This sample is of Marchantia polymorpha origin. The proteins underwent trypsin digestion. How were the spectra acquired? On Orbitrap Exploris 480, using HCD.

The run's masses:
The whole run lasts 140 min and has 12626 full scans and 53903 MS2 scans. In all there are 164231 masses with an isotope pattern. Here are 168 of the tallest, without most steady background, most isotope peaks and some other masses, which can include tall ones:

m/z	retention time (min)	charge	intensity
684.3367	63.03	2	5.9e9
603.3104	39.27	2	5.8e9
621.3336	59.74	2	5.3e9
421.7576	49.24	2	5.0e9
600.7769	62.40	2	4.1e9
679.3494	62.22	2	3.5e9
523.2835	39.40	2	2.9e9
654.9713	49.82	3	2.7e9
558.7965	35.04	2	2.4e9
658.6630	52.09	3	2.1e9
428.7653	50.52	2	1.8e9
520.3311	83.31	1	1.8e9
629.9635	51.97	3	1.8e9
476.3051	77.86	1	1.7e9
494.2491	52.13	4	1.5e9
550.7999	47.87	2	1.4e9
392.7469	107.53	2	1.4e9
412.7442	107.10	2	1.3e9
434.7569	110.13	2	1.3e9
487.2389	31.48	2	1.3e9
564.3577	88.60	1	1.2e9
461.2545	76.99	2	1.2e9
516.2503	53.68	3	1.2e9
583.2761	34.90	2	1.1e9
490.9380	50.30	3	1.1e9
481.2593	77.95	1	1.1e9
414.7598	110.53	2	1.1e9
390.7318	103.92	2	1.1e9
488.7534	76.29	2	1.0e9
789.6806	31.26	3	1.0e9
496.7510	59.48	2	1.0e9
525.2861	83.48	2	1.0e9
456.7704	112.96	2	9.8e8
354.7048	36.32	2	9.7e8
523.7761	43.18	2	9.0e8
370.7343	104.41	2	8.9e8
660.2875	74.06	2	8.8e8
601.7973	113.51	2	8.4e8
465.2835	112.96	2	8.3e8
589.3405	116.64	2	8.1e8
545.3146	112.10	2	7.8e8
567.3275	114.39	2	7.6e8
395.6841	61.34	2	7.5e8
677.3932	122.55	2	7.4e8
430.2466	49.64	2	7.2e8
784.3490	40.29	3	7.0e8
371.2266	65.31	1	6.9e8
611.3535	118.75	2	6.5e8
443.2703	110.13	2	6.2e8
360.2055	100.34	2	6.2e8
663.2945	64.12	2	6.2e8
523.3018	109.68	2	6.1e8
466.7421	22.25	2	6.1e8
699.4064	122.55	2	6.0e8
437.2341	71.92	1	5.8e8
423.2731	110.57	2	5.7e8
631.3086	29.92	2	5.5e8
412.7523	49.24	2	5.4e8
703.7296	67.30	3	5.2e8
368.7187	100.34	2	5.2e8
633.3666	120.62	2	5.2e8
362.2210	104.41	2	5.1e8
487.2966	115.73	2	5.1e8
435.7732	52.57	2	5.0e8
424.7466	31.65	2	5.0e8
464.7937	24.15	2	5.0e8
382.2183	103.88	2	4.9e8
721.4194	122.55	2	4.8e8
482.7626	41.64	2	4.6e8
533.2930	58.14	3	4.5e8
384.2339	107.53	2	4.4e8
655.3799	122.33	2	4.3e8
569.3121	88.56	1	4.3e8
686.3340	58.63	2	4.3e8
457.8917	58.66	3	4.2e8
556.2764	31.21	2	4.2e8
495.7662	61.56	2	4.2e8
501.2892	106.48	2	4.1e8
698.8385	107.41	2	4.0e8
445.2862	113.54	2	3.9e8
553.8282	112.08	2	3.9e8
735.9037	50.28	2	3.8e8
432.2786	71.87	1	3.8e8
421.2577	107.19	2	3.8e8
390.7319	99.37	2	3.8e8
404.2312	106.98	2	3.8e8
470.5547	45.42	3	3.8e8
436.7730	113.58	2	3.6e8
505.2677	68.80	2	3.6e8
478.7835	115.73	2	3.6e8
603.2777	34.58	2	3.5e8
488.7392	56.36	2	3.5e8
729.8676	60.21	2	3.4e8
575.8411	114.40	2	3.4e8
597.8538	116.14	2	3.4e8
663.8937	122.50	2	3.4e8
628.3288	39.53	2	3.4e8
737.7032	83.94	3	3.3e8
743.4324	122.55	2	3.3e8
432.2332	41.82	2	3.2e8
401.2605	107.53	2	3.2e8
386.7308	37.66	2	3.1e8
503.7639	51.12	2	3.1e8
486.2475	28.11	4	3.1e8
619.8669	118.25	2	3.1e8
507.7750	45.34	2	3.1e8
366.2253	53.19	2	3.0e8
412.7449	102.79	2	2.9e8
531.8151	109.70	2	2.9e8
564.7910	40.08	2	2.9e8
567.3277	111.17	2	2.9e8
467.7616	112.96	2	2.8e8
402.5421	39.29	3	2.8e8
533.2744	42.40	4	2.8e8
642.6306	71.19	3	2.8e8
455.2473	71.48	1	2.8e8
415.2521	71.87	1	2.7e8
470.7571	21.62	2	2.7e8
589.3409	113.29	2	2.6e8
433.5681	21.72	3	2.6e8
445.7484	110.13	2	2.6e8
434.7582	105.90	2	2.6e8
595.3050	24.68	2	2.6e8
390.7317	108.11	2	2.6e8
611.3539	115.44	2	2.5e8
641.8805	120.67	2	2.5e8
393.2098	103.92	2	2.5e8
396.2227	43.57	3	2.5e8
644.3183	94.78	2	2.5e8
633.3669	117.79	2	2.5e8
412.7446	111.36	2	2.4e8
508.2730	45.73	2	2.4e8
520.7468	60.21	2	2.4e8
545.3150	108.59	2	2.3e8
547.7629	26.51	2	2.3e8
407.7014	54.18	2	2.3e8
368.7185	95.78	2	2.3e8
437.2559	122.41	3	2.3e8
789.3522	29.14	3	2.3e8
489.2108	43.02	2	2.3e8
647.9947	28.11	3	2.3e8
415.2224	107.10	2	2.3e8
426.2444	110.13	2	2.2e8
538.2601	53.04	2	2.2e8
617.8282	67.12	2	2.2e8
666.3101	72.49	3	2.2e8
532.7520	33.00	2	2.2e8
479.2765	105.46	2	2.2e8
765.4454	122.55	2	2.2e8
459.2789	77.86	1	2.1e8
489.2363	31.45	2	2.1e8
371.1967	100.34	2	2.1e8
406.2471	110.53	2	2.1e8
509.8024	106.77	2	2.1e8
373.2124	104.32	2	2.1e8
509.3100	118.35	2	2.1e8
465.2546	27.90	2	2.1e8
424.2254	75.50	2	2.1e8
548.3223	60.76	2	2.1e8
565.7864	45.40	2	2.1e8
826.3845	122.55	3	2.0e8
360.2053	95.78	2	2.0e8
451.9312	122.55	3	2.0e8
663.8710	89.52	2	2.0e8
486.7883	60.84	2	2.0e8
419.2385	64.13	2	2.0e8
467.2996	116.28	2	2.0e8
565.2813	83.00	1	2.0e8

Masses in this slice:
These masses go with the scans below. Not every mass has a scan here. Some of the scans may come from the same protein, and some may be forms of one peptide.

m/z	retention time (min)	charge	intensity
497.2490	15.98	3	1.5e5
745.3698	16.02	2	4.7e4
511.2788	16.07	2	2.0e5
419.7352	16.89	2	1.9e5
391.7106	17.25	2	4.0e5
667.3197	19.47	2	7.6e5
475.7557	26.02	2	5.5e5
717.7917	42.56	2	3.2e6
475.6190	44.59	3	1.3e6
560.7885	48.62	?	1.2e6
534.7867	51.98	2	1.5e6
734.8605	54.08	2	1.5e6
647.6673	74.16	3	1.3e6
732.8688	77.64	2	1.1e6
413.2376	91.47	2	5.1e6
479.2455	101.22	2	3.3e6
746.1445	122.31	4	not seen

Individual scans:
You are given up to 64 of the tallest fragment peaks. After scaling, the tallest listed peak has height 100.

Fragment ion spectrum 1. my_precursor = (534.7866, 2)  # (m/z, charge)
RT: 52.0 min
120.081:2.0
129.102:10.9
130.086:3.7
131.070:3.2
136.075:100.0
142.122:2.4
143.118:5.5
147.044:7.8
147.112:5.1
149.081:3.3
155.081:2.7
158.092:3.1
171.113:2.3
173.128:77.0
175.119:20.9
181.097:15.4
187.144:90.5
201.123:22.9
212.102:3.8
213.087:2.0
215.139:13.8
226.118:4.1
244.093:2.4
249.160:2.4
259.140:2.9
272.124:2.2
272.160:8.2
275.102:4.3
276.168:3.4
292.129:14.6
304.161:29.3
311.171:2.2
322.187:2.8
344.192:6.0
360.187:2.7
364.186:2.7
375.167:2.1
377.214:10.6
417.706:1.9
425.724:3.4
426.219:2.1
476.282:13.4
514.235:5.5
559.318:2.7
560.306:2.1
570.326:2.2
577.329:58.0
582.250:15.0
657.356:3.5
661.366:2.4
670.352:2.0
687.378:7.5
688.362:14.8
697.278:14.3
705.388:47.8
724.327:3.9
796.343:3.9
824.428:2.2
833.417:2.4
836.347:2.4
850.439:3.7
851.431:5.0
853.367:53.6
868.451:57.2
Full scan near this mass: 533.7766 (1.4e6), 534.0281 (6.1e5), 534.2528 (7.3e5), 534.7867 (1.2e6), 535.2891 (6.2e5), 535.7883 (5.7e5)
Labelled peaks: {"136.075": "Imm-Y", "158.092": "y1-NH3", "173.128": "a2", "175.119": "y1", "201.123": "b2", "259.140": "y2-NH3", "276.168": "y2", "292.129": "internal-YQ", "344.192": "y6-H2O^2+", "360.187": "y3-NH3", "364.186": "b3", "377.214": "y3", "425.724": "y7-H2O^2+", "426.219": "y7-NH3^2+", "476.282": "y4", "559.318": "y5-H2O", "560.306": "y5-NH3", "577.329": "y5", "687.378": "y6-H2O", "688.362": "y6-NH3", "705.388": "y6", "850.439": "y7-H2O", "851.431": "y7-NH3", "868.451": "y7"}
Sequence: SLYQTVTTR, 0.99
From: COP9 signalosome complex subunit 2 (AXG93_3719s1030, A0A176VM67)

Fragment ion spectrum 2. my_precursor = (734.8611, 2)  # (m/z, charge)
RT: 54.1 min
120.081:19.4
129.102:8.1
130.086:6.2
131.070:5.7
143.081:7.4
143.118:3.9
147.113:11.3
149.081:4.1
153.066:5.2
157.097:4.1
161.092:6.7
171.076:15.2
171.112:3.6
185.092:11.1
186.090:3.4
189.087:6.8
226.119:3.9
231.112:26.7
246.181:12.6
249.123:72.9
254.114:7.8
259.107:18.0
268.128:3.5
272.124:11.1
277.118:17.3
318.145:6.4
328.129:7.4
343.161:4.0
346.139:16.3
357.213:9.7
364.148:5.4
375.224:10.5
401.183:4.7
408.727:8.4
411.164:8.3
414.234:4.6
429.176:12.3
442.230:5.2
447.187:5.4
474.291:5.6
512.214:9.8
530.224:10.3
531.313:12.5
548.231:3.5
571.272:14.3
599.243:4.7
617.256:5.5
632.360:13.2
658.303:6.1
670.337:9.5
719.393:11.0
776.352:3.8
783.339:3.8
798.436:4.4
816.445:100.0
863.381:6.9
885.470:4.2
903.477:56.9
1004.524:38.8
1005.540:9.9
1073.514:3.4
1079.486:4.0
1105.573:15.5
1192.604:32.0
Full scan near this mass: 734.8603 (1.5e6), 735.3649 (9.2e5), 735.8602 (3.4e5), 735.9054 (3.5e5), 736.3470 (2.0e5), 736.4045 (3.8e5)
Labelled peaks: {"120.081": "Imm-F", "129.102": "y1-H2O", "130.086": "y1-NH3", "147.113": "y1", "157.097": "internal-GV", "161.092": "internal-ST-CO", "171.076": "internal-ST-H2O", "185.092": "internal-SP", "189.087": "internal-ST", "246.181": "y2", "249.123": "a2", "254.114": "internal-SPS-H2O", "259.107": "b2-H2O", "272.124": "internal-SPS", "277.118": "b2", "343.161": "internal-PSTG", "346.139": "b3-H2O", "357.213": "y3-H2O", "364.148": "b3", "375.224": "y3", "408.727": "y8^2+", "442.230": "internal-PSTGV", "447.187": "b4-H2O", "474.291": "y4", "531.313": "y5", "548.231": "b5-H2O", "571.272": "internal-PSTGVE", "632.360": "y6", "670.337": "y13^2+", "719.393": "y7", "798.436": "y8-H2O", "816.445": "y8", "885.470": "y9-H2O", "903.477": "y9", "1004.524": "y10", "1105.573": "y11", "1192.604": "y12"}
Sequence: EFSTTSPSTGVEVK, 0.99
From: RRM domain-containing protein (AXG93_2090s1190, A0A176WAG8)

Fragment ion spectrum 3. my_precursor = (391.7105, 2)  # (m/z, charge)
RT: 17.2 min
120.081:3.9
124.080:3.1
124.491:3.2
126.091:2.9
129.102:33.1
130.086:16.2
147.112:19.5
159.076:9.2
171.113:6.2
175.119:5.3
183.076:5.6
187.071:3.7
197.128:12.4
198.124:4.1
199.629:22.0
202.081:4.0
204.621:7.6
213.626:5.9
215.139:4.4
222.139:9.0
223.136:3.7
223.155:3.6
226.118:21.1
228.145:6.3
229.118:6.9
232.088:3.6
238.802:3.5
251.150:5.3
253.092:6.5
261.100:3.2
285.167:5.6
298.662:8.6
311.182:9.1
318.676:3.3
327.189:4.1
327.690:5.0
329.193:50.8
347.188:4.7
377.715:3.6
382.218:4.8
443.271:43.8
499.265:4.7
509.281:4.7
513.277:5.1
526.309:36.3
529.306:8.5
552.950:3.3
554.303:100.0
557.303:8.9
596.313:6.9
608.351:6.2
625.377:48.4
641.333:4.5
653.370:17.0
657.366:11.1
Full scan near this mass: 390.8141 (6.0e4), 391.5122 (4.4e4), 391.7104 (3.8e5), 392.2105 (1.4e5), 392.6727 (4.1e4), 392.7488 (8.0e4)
Labelled peaks: -
Sequence: not identified

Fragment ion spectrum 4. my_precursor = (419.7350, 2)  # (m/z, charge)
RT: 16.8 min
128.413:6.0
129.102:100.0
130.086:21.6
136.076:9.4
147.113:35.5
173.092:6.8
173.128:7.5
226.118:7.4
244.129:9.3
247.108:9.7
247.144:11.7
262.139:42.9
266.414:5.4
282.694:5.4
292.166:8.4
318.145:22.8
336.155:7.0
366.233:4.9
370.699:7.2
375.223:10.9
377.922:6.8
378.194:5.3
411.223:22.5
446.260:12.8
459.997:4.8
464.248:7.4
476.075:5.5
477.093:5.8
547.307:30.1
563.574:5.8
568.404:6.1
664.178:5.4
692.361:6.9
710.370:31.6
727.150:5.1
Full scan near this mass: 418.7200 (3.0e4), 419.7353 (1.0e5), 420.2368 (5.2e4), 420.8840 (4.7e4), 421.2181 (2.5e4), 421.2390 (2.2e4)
Labelled peaks: {"129.102": "y1-H2O", "130.086": "y1-NH3", "136.076": "Imm-Y", "147.113": "y1", "173.092": "internal-TA", "244.129": "y2-H2O", "262.139": "y2", "292.166": "b2", "318.145": "internal-YTA-H2O", "336.155": "internal-YTA", "375.223": "y3", "411.223": "precursor-NH3^2+", "446.260": "y4", "464.248": "b4", "547.307": "y5", "692.361": "b6", "710.370": "y6"}
Sequence: KYTAIDK, 0.99
From: COP9 signalosome complex subunit 2 (AXG93_3719s1030, A0A176VM67)

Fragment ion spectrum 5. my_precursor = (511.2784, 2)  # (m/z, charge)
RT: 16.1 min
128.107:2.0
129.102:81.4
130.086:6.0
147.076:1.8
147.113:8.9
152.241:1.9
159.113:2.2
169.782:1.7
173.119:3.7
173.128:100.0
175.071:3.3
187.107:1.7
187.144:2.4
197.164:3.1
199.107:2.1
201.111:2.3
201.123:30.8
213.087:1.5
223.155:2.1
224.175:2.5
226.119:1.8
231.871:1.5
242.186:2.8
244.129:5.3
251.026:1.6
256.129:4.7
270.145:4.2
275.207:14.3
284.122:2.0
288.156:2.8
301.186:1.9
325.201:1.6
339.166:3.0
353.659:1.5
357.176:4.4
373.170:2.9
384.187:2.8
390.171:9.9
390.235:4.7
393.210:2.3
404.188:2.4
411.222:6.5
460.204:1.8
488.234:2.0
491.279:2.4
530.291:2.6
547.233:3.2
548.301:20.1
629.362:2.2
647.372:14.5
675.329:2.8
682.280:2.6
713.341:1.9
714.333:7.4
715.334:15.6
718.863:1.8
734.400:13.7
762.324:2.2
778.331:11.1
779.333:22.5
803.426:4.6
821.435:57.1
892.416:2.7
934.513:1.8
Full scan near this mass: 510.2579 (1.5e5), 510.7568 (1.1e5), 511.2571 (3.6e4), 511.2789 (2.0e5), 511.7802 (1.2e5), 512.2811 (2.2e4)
Labelled peaks: {"129.102": "y1-H2O", "130.086": "y1-NH3", "147.076": "internal-SS-CO", "147.113": "y1", "159.113": "internal-SV-CO", "173.128": "a2", "175.071": "internal-SS", "187.107": "internal-SV", "201.123": "b2", "244.129": "internal-DK", "270.145": "b3-H2O", "275.207": "y2", "288.156": "b3", "357.176": "b4-H2O", "373.170": "internal-VGTD", "390.235": "y3", "411.222": "y8^2+", "491.279": "y4", "530.291": "y5-H2O", "548.301": "y5", "629.362": "y6-H2O", "647.372": "y6", "734.400": "y7", "803.426": "y8-H2O", "821.435": "y8", "934.513": "y9"}
Sequence: SLSSVGTDKK, 0.99
From: RRM domain-containing protein (AXG93_2090s1190, A0A176WAG8)

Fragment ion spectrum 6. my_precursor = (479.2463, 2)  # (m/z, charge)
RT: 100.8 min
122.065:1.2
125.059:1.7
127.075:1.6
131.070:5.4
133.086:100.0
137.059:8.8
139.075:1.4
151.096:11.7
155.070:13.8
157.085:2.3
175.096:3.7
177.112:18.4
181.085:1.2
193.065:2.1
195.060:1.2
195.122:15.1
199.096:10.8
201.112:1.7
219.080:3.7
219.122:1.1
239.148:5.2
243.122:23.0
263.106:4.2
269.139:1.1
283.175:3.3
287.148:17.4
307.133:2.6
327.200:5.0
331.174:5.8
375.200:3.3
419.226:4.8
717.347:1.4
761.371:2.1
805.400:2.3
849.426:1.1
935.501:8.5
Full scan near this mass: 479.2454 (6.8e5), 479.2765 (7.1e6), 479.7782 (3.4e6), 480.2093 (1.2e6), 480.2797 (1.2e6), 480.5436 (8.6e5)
Labelled peaks: -
Sequence: unidentified

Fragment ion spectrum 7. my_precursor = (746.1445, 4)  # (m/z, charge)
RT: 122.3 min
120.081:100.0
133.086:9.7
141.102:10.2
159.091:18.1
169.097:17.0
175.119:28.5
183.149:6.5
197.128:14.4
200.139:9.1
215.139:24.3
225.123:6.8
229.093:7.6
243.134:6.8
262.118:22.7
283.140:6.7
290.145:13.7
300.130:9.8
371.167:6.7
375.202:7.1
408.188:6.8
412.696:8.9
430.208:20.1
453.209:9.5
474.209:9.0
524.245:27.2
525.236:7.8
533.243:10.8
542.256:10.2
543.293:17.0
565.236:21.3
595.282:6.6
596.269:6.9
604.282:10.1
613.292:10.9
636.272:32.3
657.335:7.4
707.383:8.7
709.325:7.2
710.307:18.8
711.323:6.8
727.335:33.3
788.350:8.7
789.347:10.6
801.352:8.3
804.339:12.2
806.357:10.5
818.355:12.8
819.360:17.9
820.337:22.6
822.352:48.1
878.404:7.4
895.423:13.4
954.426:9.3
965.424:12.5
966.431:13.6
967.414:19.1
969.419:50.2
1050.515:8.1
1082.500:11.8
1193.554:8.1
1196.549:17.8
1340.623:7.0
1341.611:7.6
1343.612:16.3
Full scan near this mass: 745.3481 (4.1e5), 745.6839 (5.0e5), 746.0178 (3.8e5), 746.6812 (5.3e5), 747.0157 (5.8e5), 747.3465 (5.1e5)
Labelled peaks: -
Sequence: no peptide assigned

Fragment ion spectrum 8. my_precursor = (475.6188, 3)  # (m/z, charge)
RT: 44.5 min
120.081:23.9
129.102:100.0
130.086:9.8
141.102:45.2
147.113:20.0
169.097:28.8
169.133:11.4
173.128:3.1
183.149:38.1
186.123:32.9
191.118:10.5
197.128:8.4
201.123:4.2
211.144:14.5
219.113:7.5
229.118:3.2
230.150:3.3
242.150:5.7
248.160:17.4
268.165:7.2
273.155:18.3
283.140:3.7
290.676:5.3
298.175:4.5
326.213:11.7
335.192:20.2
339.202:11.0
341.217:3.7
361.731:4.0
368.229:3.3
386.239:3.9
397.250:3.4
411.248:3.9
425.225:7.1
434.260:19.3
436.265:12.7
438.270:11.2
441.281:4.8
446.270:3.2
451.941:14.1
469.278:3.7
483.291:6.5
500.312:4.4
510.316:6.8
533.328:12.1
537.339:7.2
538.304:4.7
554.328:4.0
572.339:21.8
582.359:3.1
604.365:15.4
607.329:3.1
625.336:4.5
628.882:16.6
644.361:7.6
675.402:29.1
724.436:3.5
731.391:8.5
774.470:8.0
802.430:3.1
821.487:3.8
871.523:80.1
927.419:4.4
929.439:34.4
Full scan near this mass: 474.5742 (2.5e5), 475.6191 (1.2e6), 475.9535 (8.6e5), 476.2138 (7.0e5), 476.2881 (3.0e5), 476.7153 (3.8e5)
Labelled peaks: {"129.102": "y1-H2O", "130.086": "y1-NH3", "141.102": "a2", "147.113": "y1", "169.097": "b2", "169.133": "internal-PV-CO", "173.128": "internal-LS-CO", "183.149": "internal-PL-CO", "186.123": "internal-GK", "197.128": "internal-PV", "201.123": "internal-LS", "211.144": "internal-PL", "230.150": "y2-H2O", "242.150": "internal-VAA", "248.160": "y2", "268.165": "internal-PVA", "273.155": "internal-SGK", "298.175": "internal-PLS", "335.192": "y3", "339.202": "internal-PVAA", "341.217": "internal-VAAV", "386.239": "internal-LSGK", "411.248": "b9^2+", "434.260": "y4", "436.265": "y9^2+", "438.270": "internal-PVAAV", "451.941": "y14^3+", "483.291": "internal-PLSGK", "500.312": "y10^2+", "533.328": "y5", "537.339": "internal-PVAAVV", "554.328": "b6", "572.339": "y12^2+", "604.365": "y6", "628.882": "y13^2+", "675.402": "y7", "774.470": "y8", "821.487": "b9", "871.523": "y9"}
Sequence: APLSGKPVAAVVSTK, 0.99
From: RRM domain-containing protein (AXG93_2090s1190, A0A176WAG8)

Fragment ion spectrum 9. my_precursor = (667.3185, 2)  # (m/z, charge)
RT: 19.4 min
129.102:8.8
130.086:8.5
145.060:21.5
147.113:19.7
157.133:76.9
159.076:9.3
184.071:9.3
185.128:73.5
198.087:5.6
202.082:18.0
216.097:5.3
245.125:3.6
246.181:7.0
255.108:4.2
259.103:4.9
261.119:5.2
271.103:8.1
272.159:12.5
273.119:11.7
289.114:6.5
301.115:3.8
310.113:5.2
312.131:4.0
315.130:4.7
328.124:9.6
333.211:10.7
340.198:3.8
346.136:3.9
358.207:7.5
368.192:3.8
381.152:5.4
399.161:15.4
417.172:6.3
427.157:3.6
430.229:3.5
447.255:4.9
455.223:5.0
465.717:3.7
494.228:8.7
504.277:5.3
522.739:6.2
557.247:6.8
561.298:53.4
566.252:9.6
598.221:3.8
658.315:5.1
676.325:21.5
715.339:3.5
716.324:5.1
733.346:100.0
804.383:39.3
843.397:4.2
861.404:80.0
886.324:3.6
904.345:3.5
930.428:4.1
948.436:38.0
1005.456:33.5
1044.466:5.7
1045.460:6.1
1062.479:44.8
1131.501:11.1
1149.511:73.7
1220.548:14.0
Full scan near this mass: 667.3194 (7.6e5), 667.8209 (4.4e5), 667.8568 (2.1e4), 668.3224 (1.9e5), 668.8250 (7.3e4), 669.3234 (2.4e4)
Labelled peaks: {"129.102": "y1-H2O", "130.086": "y1-NH3", "145.060": "internal-SG", "147.113": "y1", "157.133": "a2", "159.076": "internal-AS", "184.071": "internal-NS-H2O", "185.128": "b2", "198.087": "internal-ASG-H2O", "202.082": "internal-NS", "216.097": "internal-ASG", "246.181": "y2", "259.103": "internal-GNS", "272.159": "b3", "273.119": "internal-ASGG", "289.114": "internal-SGGS", "301.115": "internal-GAGD", "333.211": "y3", "368.192": "b5-H2O", "430.229": "y4-NH3", "447.255": "y4", "455.223": "b6-H2O", "465.717": "y11-H2O^2+", "494.228": "y12-H2O^2+", "504.277": "y5", "522.739": "y13-H2O^2+", "561.298": "y6", "566.252": "y14-H2O^2+", "658.315": "b9", "676.325": "y7", "715.339": "y8-H2O", "716.324": "y8-NH3", "733.346": "y8", "804.383": "y9", "843.397": "y10-H2O", "861.404": "y10", "930.428": "y11-H2O", "948.436": "y11", "1005.456": "y12", "1044.466": "y13-H2O", "1045.460": "y13-NH3", "1062.479": "y13", "1131.501": "y14-H2O", "1149.511": "y14", "1220.548": "y15"}
Sequence: LASGGSGAGDGGNSVK, 0.99
From: FACT complex subunit (AXG93_522s1060, A0A176VWB1)

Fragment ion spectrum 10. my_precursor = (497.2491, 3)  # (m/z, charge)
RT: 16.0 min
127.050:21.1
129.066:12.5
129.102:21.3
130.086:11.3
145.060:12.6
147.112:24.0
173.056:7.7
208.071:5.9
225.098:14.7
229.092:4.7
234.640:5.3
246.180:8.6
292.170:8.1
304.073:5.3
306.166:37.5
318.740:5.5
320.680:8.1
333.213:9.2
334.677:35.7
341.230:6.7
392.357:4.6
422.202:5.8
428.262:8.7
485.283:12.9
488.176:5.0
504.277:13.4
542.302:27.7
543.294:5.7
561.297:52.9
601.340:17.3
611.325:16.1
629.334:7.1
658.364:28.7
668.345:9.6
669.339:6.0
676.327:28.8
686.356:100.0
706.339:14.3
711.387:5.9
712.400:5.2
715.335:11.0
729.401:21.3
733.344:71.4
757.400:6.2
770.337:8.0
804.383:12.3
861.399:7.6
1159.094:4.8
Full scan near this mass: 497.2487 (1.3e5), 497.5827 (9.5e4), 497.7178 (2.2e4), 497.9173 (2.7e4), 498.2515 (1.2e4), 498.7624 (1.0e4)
Relative to scan 9, the neutral mass is about 156.10 Da heavier. The peaks in common include scan 9's y2, y3, y5, y6, y7, y8, y9 and y10. Moved by the same mass: scan 9's b2 to 341.230 (b3 here), b3 to 428.262 (b4 here).
Labelled peaks: {"127.050": "internal-SG-H2O", "129.066": "internal-GA", "129.102": "y1-H2O", "130.086": "y1-NH3", "145.060": "internal-SG", "147.112": "y1", "173.056": "internal-GD", "229.092": "internal-GGN", "246.180": "y2", "306.166": "b7-H2O^2+", "333.213": "y3", "334.677": "b8-H2O^2+", "341.230": "b3", "422.202": "y10-H2O^2+", "428.262": "b4", "485.283": "b5", "504.277": "y5", "542.302": "b6", "543.294": "y6-H2O", "561.297": "y6", "601.340": "a7", "611.325": "b7-H2O", "629.334": "b7", "658.364": "a8", "668.345": "b8-H2O", "676.327": "y7", "686.356": "b8", "715.335": "y8-H2O", "729.401": "a9", "733.344": "y8", "757.400": "b9", "804.383": "y9", "861.399": "y10"}
Sequence: RLASGGSGAGDGGNSVK, 0.99
From: FACT complex subunit (AXG93_522s1060, A0A176VWB1)

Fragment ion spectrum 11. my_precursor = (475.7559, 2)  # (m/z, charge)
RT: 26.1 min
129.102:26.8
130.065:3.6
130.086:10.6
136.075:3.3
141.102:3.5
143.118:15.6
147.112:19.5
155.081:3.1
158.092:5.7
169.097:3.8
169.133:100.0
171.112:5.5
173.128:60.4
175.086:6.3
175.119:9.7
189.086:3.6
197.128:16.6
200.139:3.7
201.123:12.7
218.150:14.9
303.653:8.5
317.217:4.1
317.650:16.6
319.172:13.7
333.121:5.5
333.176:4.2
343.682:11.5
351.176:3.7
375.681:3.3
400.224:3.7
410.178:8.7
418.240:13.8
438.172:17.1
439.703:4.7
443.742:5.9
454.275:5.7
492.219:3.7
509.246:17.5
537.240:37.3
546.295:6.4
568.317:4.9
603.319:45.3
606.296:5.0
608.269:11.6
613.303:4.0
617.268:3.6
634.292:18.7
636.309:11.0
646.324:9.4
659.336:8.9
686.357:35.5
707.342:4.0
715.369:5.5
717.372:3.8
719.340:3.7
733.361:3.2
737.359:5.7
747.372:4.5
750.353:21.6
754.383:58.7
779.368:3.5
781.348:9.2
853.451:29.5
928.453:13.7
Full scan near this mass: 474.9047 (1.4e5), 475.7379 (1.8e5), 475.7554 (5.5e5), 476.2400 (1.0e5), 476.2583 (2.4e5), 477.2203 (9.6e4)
Labelled peaks: {"129.102": "y1-H2O", "130.086": "y1-NH3", "147.112": "y1", "169.133": "a2", "197.128": "b2", "200.139": "y2-H2O", "201.123": "y2-NH3", "218.150": "y2", "317.217": "y3", "317.650": "b6^2+", "351.176": "internal-NHV", "438.172": "internal-GENH", "454.275": "y4", "568.317": "y5", "606.296": "a6", "617.268": "b6-NH3", "634.292": "b6", "733.361": "b7", "737.359": "y7-NH3", "754.383": "y7", "853.451": "y8"}
Sequence: PVGENHVAK, 0.99
From: RRM domain-containing protein (AXG93_2090s1190, A0A176WAG8)

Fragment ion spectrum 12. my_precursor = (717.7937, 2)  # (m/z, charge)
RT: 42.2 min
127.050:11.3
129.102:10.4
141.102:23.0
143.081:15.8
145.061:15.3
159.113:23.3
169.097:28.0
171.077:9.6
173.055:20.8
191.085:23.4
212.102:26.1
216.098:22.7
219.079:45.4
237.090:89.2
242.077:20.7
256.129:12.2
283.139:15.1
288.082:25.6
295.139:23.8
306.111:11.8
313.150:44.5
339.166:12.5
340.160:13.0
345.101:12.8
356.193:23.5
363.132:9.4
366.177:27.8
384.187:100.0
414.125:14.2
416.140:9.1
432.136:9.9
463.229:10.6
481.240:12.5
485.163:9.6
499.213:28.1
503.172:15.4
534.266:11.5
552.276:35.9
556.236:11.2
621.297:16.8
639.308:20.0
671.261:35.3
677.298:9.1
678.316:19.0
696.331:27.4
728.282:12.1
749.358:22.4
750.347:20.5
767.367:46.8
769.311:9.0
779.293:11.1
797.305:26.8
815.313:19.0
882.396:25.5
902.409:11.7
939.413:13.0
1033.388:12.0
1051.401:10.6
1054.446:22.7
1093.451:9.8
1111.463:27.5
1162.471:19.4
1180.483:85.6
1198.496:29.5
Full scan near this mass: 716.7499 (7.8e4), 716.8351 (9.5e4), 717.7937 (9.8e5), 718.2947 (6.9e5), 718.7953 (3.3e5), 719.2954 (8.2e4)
Labelled peaks: -
Sequence: no confident match

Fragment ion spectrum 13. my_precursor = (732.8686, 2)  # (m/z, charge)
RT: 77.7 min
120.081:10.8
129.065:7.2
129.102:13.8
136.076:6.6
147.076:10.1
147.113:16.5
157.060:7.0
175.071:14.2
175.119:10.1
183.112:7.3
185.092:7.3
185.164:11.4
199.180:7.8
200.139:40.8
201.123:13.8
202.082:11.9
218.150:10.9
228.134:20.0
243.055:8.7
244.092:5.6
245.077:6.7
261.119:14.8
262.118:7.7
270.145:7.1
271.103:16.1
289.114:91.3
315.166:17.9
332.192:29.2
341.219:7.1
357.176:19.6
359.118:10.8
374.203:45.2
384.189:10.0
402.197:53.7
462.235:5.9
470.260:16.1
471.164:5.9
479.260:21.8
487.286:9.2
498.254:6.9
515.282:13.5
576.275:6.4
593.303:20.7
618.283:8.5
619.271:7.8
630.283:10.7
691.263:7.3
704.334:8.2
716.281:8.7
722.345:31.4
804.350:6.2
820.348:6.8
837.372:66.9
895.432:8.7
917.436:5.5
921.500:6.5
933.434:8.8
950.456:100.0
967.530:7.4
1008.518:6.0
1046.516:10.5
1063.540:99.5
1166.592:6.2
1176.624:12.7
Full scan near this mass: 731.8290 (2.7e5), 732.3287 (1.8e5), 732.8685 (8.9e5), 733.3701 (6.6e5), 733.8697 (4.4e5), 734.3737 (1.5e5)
Labelled peaks: {"120.081": "Imm-F", "129.102": "y1-H2O", "147.076": "a2", "147.113": "y1", "157.060": "b2-H2O", "175.071": "b2", "200.139": "y2-H2O", "201.123": "y2-NH3", "202.082": "internal-SN", "218.150": "y2", "228.134": "internal-NI", "244.092": "internal-EN", "245.077": "internal-DE", "261.119": "a3", "262.118": "internal-NF", "271.103": "b3-H2O", "289.114": "b3", "315.166": "y3-NH3", "332.192": "y3", "341.219": "internal-NIL", "359.118": "internal-DEN", "374.203": "a4", "384.189": "b4-H2O", "402.197": "b4", "462.235": "y4-NH3", "479.260": "y4", "487.286": "a5", "498.254": "b5-NH3", "515.282": "b5", "576.275": "y5-NH3", "593.303": "y5", "704.334": "y6-H2O", "722.345": "y6", "820.348": "y7-NH3", "837.372": "y7", "933.434": "y8-NH3", "950.456": "y8", "1046.516": "y9-NH3", "1063.540": "y9", "1176.624": "y10"}
Sequence: SSNILLDENFNAK, 0.99
From: Protein kinase domain-containing protein (Mp_7g08170, A0AAF6BXB4)

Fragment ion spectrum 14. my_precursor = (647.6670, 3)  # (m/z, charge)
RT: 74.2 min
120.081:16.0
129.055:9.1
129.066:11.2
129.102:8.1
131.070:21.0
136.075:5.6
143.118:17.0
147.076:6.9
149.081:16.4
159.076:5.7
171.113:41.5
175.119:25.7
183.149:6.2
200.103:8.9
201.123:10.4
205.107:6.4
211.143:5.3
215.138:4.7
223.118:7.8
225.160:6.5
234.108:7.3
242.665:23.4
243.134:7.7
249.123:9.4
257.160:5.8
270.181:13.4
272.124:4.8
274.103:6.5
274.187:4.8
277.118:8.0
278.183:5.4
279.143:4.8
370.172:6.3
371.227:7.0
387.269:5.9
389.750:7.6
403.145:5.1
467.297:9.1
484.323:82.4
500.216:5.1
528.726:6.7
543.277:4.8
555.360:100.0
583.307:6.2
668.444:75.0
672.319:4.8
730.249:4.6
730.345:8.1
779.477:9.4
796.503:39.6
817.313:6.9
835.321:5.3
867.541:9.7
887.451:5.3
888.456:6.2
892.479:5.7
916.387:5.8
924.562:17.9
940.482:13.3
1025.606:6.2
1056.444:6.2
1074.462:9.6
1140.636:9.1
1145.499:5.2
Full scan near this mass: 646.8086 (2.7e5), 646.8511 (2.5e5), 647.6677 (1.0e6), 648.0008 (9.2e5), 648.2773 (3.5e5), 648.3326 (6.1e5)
Labelled peaks: {"129.066": "internal-GA", "143.118": "a2", "159.076": "internal-TG", "171.113": "b2", "175.119": "y1", "183.149": "internal-PI-CO", "200.103": "internal-AQ", "201.123": "internal-VT", "211.143": "internal-PI", "242.665": "y4^2+", "257.160": "y2-NH3", "270.181": "b3", "274.103": "internal-TGD", "274.187": "y2", "278.183": "y5^2+", "371.227": "b4", "387.269": "y3", "403.145": "internal-TGDE", "467.297": "y4-NH3", "484.323": "y4", "543.277": "b6", "555.360": "y5", "668.444": "y6", "672.319": "b7", "779.477": "y7-NH3", "796.503": "y7", "867.541": "y8", "916.387": "b9", "924.562": "y9", "1025.606": "y10", "1056.444": "b11-H2O", "1074.462": "b11", "1140.636": "y11", "1145.499": "b12"}
Sequence: VAVTGDEEDTGAQIAPIVR, 0.99
From: RanBD1 domain-containing protein (AXG93_3105s1000, A0A176WK04)

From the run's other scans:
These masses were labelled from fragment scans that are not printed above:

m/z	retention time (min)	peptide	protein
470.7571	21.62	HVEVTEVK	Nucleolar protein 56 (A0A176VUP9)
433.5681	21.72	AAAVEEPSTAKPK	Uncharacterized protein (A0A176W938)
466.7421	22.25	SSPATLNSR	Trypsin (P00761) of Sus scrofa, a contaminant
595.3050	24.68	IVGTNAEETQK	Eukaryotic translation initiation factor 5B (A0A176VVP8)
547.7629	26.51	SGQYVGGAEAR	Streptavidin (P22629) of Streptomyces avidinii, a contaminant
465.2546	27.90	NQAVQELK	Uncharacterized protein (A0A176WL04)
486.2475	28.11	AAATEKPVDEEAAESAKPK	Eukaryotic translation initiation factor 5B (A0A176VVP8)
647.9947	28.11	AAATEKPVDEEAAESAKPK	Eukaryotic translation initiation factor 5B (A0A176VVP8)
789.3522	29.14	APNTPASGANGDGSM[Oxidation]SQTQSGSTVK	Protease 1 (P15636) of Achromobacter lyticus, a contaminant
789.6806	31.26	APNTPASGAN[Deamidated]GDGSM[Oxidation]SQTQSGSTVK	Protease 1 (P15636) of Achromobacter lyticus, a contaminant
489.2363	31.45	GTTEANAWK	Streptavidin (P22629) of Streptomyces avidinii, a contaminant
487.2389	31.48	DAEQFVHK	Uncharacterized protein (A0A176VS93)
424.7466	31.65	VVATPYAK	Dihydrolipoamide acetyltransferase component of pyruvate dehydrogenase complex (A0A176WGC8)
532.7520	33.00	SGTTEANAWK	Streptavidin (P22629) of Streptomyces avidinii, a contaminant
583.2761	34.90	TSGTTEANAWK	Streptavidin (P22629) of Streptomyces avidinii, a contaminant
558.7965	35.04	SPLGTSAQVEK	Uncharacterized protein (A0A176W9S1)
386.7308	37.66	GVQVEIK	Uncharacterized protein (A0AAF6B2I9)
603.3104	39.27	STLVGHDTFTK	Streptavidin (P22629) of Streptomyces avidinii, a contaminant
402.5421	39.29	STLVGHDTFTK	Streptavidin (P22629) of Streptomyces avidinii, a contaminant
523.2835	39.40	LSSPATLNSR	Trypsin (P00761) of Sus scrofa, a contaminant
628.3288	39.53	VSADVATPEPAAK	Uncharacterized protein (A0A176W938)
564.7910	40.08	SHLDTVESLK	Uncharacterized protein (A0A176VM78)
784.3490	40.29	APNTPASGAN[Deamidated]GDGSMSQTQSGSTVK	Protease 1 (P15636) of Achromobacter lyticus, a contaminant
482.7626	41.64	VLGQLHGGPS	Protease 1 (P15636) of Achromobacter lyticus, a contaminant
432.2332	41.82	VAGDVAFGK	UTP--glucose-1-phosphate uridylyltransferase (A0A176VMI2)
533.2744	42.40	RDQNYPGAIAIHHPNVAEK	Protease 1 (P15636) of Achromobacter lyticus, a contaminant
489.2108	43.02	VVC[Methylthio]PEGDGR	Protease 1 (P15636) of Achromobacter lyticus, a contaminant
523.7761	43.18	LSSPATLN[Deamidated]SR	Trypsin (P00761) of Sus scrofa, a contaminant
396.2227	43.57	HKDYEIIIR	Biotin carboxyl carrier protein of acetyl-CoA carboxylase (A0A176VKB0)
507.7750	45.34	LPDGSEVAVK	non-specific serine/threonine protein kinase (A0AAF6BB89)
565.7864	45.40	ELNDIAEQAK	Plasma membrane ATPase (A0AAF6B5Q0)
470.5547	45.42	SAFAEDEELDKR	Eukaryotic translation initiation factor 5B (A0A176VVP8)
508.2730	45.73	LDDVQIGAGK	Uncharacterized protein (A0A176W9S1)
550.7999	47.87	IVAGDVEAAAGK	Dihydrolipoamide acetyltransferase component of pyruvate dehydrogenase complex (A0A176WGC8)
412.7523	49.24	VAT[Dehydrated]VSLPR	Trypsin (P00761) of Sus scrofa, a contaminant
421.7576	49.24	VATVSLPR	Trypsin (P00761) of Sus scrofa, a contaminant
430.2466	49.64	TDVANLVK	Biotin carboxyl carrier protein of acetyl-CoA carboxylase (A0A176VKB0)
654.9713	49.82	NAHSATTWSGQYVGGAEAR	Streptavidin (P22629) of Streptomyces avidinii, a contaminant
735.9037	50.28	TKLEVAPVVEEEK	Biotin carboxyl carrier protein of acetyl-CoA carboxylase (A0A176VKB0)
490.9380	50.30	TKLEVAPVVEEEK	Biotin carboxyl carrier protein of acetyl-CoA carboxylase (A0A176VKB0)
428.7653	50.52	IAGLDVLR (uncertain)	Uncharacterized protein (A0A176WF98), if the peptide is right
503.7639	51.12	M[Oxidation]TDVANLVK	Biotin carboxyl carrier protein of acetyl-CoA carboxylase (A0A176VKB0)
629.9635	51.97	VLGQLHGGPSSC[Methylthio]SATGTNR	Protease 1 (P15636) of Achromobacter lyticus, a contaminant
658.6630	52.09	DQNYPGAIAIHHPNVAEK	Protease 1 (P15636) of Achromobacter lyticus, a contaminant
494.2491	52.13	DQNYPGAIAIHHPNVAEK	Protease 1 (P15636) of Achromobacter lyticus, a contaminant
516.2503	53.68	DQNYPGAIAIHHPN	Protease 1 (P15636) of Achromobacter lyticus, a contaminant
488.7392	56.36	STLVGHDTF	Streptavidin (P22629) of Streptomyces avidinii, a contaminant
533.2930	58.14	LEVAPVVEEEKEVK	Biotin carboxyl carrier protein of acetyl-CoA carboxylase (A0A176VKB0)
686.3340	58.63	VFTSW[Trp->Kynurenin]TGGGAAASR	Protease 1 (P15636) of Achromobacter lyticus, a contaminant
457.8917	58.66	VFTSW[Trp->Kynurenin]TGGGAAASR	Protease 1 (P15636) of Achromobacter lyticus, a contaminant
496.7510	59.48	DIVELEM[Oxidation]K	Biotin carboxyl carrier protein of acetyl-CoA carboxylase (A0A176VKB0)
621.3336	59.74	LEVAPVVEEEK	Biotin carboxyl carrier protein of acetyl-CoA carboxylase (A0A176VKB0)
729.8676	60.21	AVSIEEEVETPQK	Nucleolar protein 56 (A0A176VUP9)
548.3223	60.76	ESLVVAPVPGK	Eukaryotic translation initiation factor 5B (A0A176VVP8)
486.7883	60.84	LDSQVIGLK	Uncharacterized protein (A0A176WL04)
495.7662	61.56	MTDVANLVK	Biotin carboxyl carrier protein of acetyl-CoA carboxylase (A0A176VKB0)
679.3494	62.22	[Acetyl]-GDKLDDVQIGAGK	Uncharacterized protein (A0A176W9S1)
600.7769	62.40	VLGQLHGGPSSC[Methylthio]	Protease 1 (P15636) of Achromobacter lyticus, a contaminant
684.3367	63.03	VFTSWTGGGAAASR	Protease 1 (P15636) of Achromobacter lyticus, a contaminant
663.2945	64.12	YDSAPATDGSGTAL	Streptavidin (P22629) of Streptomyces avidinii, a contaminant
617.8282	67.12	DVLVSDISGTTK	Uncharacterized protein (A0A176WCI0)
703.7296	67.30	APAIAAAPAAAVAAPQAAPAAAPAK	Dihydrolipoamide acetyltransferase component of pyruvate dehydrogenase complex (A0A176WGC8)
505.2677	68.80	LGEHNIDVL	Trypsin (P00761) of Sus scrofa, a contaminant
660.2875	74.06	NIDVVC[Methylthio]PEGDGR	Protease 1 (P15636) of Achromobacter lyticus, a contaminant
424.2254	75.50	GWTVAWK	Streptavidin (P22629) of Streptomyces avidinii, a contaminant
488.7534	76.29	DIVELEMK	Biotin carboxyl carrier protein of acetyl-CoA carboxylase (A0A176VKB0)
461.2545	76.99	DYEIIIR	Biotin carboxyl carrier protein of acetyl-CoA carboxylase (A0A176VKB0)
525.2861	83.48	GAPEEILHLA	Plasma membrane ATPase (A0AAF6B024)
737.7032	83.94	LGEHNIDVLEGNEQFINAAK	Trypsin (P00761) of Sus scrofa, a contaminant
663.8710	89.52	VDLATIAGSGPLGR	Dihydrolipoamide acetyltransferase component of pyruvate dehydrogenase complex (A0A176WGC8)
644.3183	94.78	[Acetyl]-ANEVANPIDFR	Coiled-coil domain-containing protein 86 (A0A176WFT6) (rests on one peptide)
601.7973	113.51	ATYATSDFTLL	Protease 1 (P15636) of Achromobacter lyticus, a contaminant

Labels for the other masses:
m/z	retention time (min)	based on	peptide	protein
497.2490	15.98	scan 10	RLASGGSGAGDGGNSVK	FACT complex subunit (A0A176VWB1)
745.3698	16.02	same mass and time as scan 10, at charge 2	RLASGGSGAGDGGNSVK	FACT complex subunit (A0A176VWB1)
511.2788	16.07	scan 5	SLSSVGTDKK	RRM domain-containing protein (A0A176WAG8)
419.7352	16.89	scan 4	KYTAIDK	COP9 signalosome complex subunit 2 (A0A176VM67)
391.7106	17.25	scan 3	unknown	-
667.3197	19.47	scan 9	LASGGSGAGDGGNSVK	FACT complex subunit (A0A176VWB1)
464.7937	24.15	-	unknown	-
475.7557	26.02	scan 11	PVGENHVAK	RRM domain-containing protein (A0A176WAG8)
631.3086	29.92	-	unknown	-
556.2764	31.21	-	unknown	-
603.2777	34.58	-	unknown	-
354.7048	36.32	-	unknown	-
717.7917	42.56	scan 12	unknown	-
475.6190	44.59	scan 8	APLSGKPVAAVVSTK	RRM domain-containing protein (A0A176WAG8)
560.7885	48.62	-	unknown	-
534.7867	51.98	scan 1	SLYQTVTTR	COP9 signalosome complex subunit 2 (A0A176VM67)
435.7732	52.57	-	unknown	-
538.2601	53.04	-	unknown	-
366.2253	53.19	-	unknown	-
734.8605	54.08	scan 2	EFSTTSPSTGVEVK	RRM domain-containing protein (A0A176WAG8)
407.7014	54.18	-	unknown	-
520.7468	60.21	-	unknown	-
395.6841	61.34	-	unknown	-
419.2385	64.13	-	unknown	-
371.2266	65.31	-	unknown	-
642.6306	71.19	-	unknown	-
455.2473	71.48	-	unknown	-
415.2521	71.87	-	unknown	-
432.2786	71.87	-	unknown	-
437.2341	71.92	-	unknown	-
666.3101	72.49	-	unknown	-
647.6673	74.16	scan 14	VAVTGDEEDTGAQIAPIVR	RanBD1 domain-containing protein (A0A176WK04)
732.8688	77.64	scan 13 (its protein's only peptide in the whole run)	SSNILLDENFNAK	Protein kinase domain-containing protein (A0AAF6BXB4) (rests on one peptide)
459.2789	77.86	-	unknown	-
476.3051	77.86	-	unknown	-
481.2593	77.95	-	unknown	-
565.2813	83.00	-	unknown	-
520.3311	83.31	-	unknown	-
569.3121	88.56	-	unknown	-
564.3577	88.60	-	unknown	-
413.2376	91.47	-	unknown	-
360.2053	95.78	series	probably an ethoxylated polymer, one of a series 44.026 Da apart in neutral mass	-
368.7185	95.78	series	probably an ethoxylated polymer, one of a series 44.026 Da apart in neutral mass	-
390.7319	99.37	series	probably an ethoxylated polymer, one of a series 44.026 Da apart in neutral mass	-
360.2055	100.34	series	probably an ethoxylated polymer, one of a series 44.026 Da apart in neutral mass	-
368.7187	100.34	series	probably an ethoxylated polymer, one of a series 44.026 Da apart in neutral mass	-
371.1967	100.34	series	probably an ethoxylated polymer, one of a series 44.026 Da apart in neutral mass	-
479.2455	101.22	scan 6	unknown	-
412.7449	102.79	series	probably an ethoxylated polymer, one of a series 44.026 Da apart in neutral mass	-
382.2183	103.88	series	probably an ethoxylated polymer, one of a series 44.026 Da apart in neutral mass	-
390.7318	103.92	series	probably an ethoxylated polymer, one of a series 44.026 Da apart in neutral mass	-
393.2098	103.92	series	probably an ethoxylated polymer, one of a series 44.026 Da apart in neutral mass	-
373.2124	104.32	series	probably an ethoxylated polymer, one of a series 44.026 Da apart in neutral mass	-
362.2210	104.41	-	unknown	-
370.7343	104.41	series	probably an ethoxylated polymer, one of a series 44.026 Da apart in neutral mass	-
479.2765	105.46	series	probably an ethoxylated polymer, one of a series 44.026 Da apart in neutral mass	-
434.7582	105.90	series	probably an ethoxylated polymer, one of a series 44.026 Da apart in neutral mass	-
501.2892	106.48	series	probably an ethoxylated polymer, one of a series 44.026 Da apart in neutral mass	-
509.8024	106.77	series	probably an ethoxylated polymer, one of a series 44.026 Da apart in neutral mass	-
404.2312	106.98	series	probably an ethoxylated polymer, one of a series 44.026 Da apart in neutral mass	-
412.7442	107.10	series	probably an ethoxylated polymer, one of a series 44.026 Da apart in neutral mass	-
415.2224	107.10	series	probably an ethoxylated polymer, one of a series 44.026 Da apart in neutral mass	-
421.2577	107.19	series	probably an ethoxylated polymer, one of a series 44.026 Da apart in neutral mass	-
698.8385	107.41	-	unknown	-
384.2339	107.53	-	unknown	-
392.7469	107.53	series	probably an ethoxylated polymer, one of a series 44.026 Da apart in neutral mass	-
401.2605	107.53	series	probably an ethoxylated polymer, one of a series 44.026 Da apart in neutral mass	-
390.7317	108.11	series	probably an ethoxylated polymer, one of a series 44.026 Da apart in neutral mass	-
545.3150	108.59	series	probably an ethoxylated polymer, one of a series 44.026 Da apart in neutral mass	-
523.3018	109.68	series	probably an ethoxylated polymer, one of a series 44.026 Da apart in neutral mass	-
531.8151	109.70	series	probably an ethoxylated polymer, one of a series 44.026 Da apart in neutral mass	-
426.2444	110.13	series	probably an ethoxylated polymer, one of a series 44.026 Da apart in neutral mass	-
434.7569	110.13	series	probably an ethoxylated polymer, one of a series 44.026 Da apart in neutral mass	-
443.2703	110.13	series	probably an ethoxylated polymer, one of a series 44.026 Da apart in neutral mass	-
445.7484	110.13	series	probably an ethoxylated polymer, one of a series 44.026 Da apart in neutral mass	-
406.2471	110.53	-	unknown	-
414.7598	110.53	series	probably an ethoxylated polymer, one of a series 44.026 Da apart in neutral mass	-
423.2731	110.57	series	probably an ethoxylated polymer, one of a series 44.026 Da apart in neutral mass	-
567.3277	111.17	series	probably an ethoxylated polymer, one of a series 44.026 Da apart in neutral mass	-
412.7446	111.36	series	probably an ethoxylated polymer, one of a series 44.026 Da apart in neutral mass	-
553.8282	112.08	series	probably an ethoxylated polymer, one of a series 44.026 Da apart in neutral mass	-
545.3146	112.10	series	probably an ethoxylated polymer, one of a series 44.026 Da apart in neutral mass	-
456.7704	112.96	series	probably an ethoxylated polymer, one of a series 44.026 Da apart in neutral mass	-
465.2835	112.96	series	probably an ethoxylated polymer, one of a series 44.026 Da apart in neutral mass	-
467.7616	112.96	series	probably an ethoxylated polymer, one of a series 44.026 Da apart in neutral mass	-
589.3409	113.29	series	probably an ethoxylated polymer, one of a series 44.026 Da apart in neutral mass	-
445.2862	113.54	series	probably an ethoxylated polymer, one of a series 44.026 Da apart in neutral mass	-
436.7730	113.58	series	probably an ethoxylated polymer, one of a series 44.026 Da apart in neutral mass	-
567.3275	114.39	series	probably an ethoxylated polymer, one of a series 44.026 Da apart in neutral mass	-
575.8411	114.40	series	probably an ethoxylated polymer, one of a series 44.026 Da apart in neutral mass	-
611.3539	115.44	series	probably an ethoxylated polymer, one of a series 44.026 Da apart in neutral mass	-
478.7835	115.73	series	probably an ethoxylated polymer, one of a series 44.026 Da apart in neutral mass	-
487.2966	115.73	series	probably an ethoxylated polymer, one of a series 44.026 Da apart in neutral mass	-
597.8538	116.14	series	probably an ethoxylated polymer, one of a series 44.026 Da apart in neutral mass	-
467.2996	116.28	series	probably an ethoxylated polymer, one of a series 44.026 Da apart in neutral mass	-
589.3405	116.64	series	probably an ethoxylated polymer, one of a series 44.026 Da apart in neutral mass	-
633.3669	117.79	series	probably an ethoxylated polymer, one of a series 44.026 Da apart in neutral mass	-
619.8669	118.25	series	probably an ethoxylated polymer, one of a series 44.026 Da apart in neutral mass	-
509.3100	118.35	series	probably an ethoxylated polymer, one of a series 44.026 Da apart in neutral mass	-
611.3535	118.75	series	probably an ethoxylated polymer, one of a series 44.026 Da apart in neutral mass	-
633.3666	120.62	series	probably an ethoxylated polymer, one of a series 44.026 Da apart in neutral mass	-
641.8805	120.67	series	probably an ethoxylated polymer, one of a series 44.026 Da apart in neutral mass	-
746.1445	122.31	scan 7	unknown	-
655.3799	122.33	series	probably an ethoxylated polymer, one of a series 44.026 Da apart in neutral mass	-
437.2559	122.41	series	probably an ethoxylated polymer, one of a series 44.026 Da apart in neutral mass	-
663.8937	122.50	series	probably an ethoxylated polymer, one of a series 44.026 Da apart in neutral mass	-
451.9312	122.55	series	probably an ethoxylated polymer, one of a series 44.026 Da apart in neutral mass	-
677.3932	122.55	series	probably an ethoxylated polymer, one of a series 44.026 Da apart in neutral mass	-
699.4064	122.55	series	probably an ethoxylated polymer, one of a series 44.026 Da apart in neutral mass	-
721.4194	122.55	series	probably an ethoxylated polymer, one of a series 44.026 Da apart in neutral mass	-
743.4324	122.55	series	probably an ethoxylated polymer, one of a series 44.026 Da apart in neutral mass	-
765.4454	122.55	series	probably an ethoxylated polymer, one of a series 44.026 Da apart in neutral mass	-
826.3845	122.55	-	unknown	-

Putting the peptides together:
- Scans 1 and 4: 2 peptides of COP9 signalosome complex subunit 2 (AXG93_3719s1030, A0A176VM67). These scans cover residues 417-423 and 430-438 of its 440 residues.
- Scans 2, 5, 8 and 11: 4 peptides of RRM domain-containing protein (AXG93_2090s1190, A0A176WAG8). These scans cover residues 266-279, 281-290, 644-658 and 737-745 of its 1027 residues.
- Scans 9 and 10: 2 peptides of FACT complex subunit (AXG93_522s1060, A0A176VWB1). These scans cover residues 570-586 of its 1120 residues.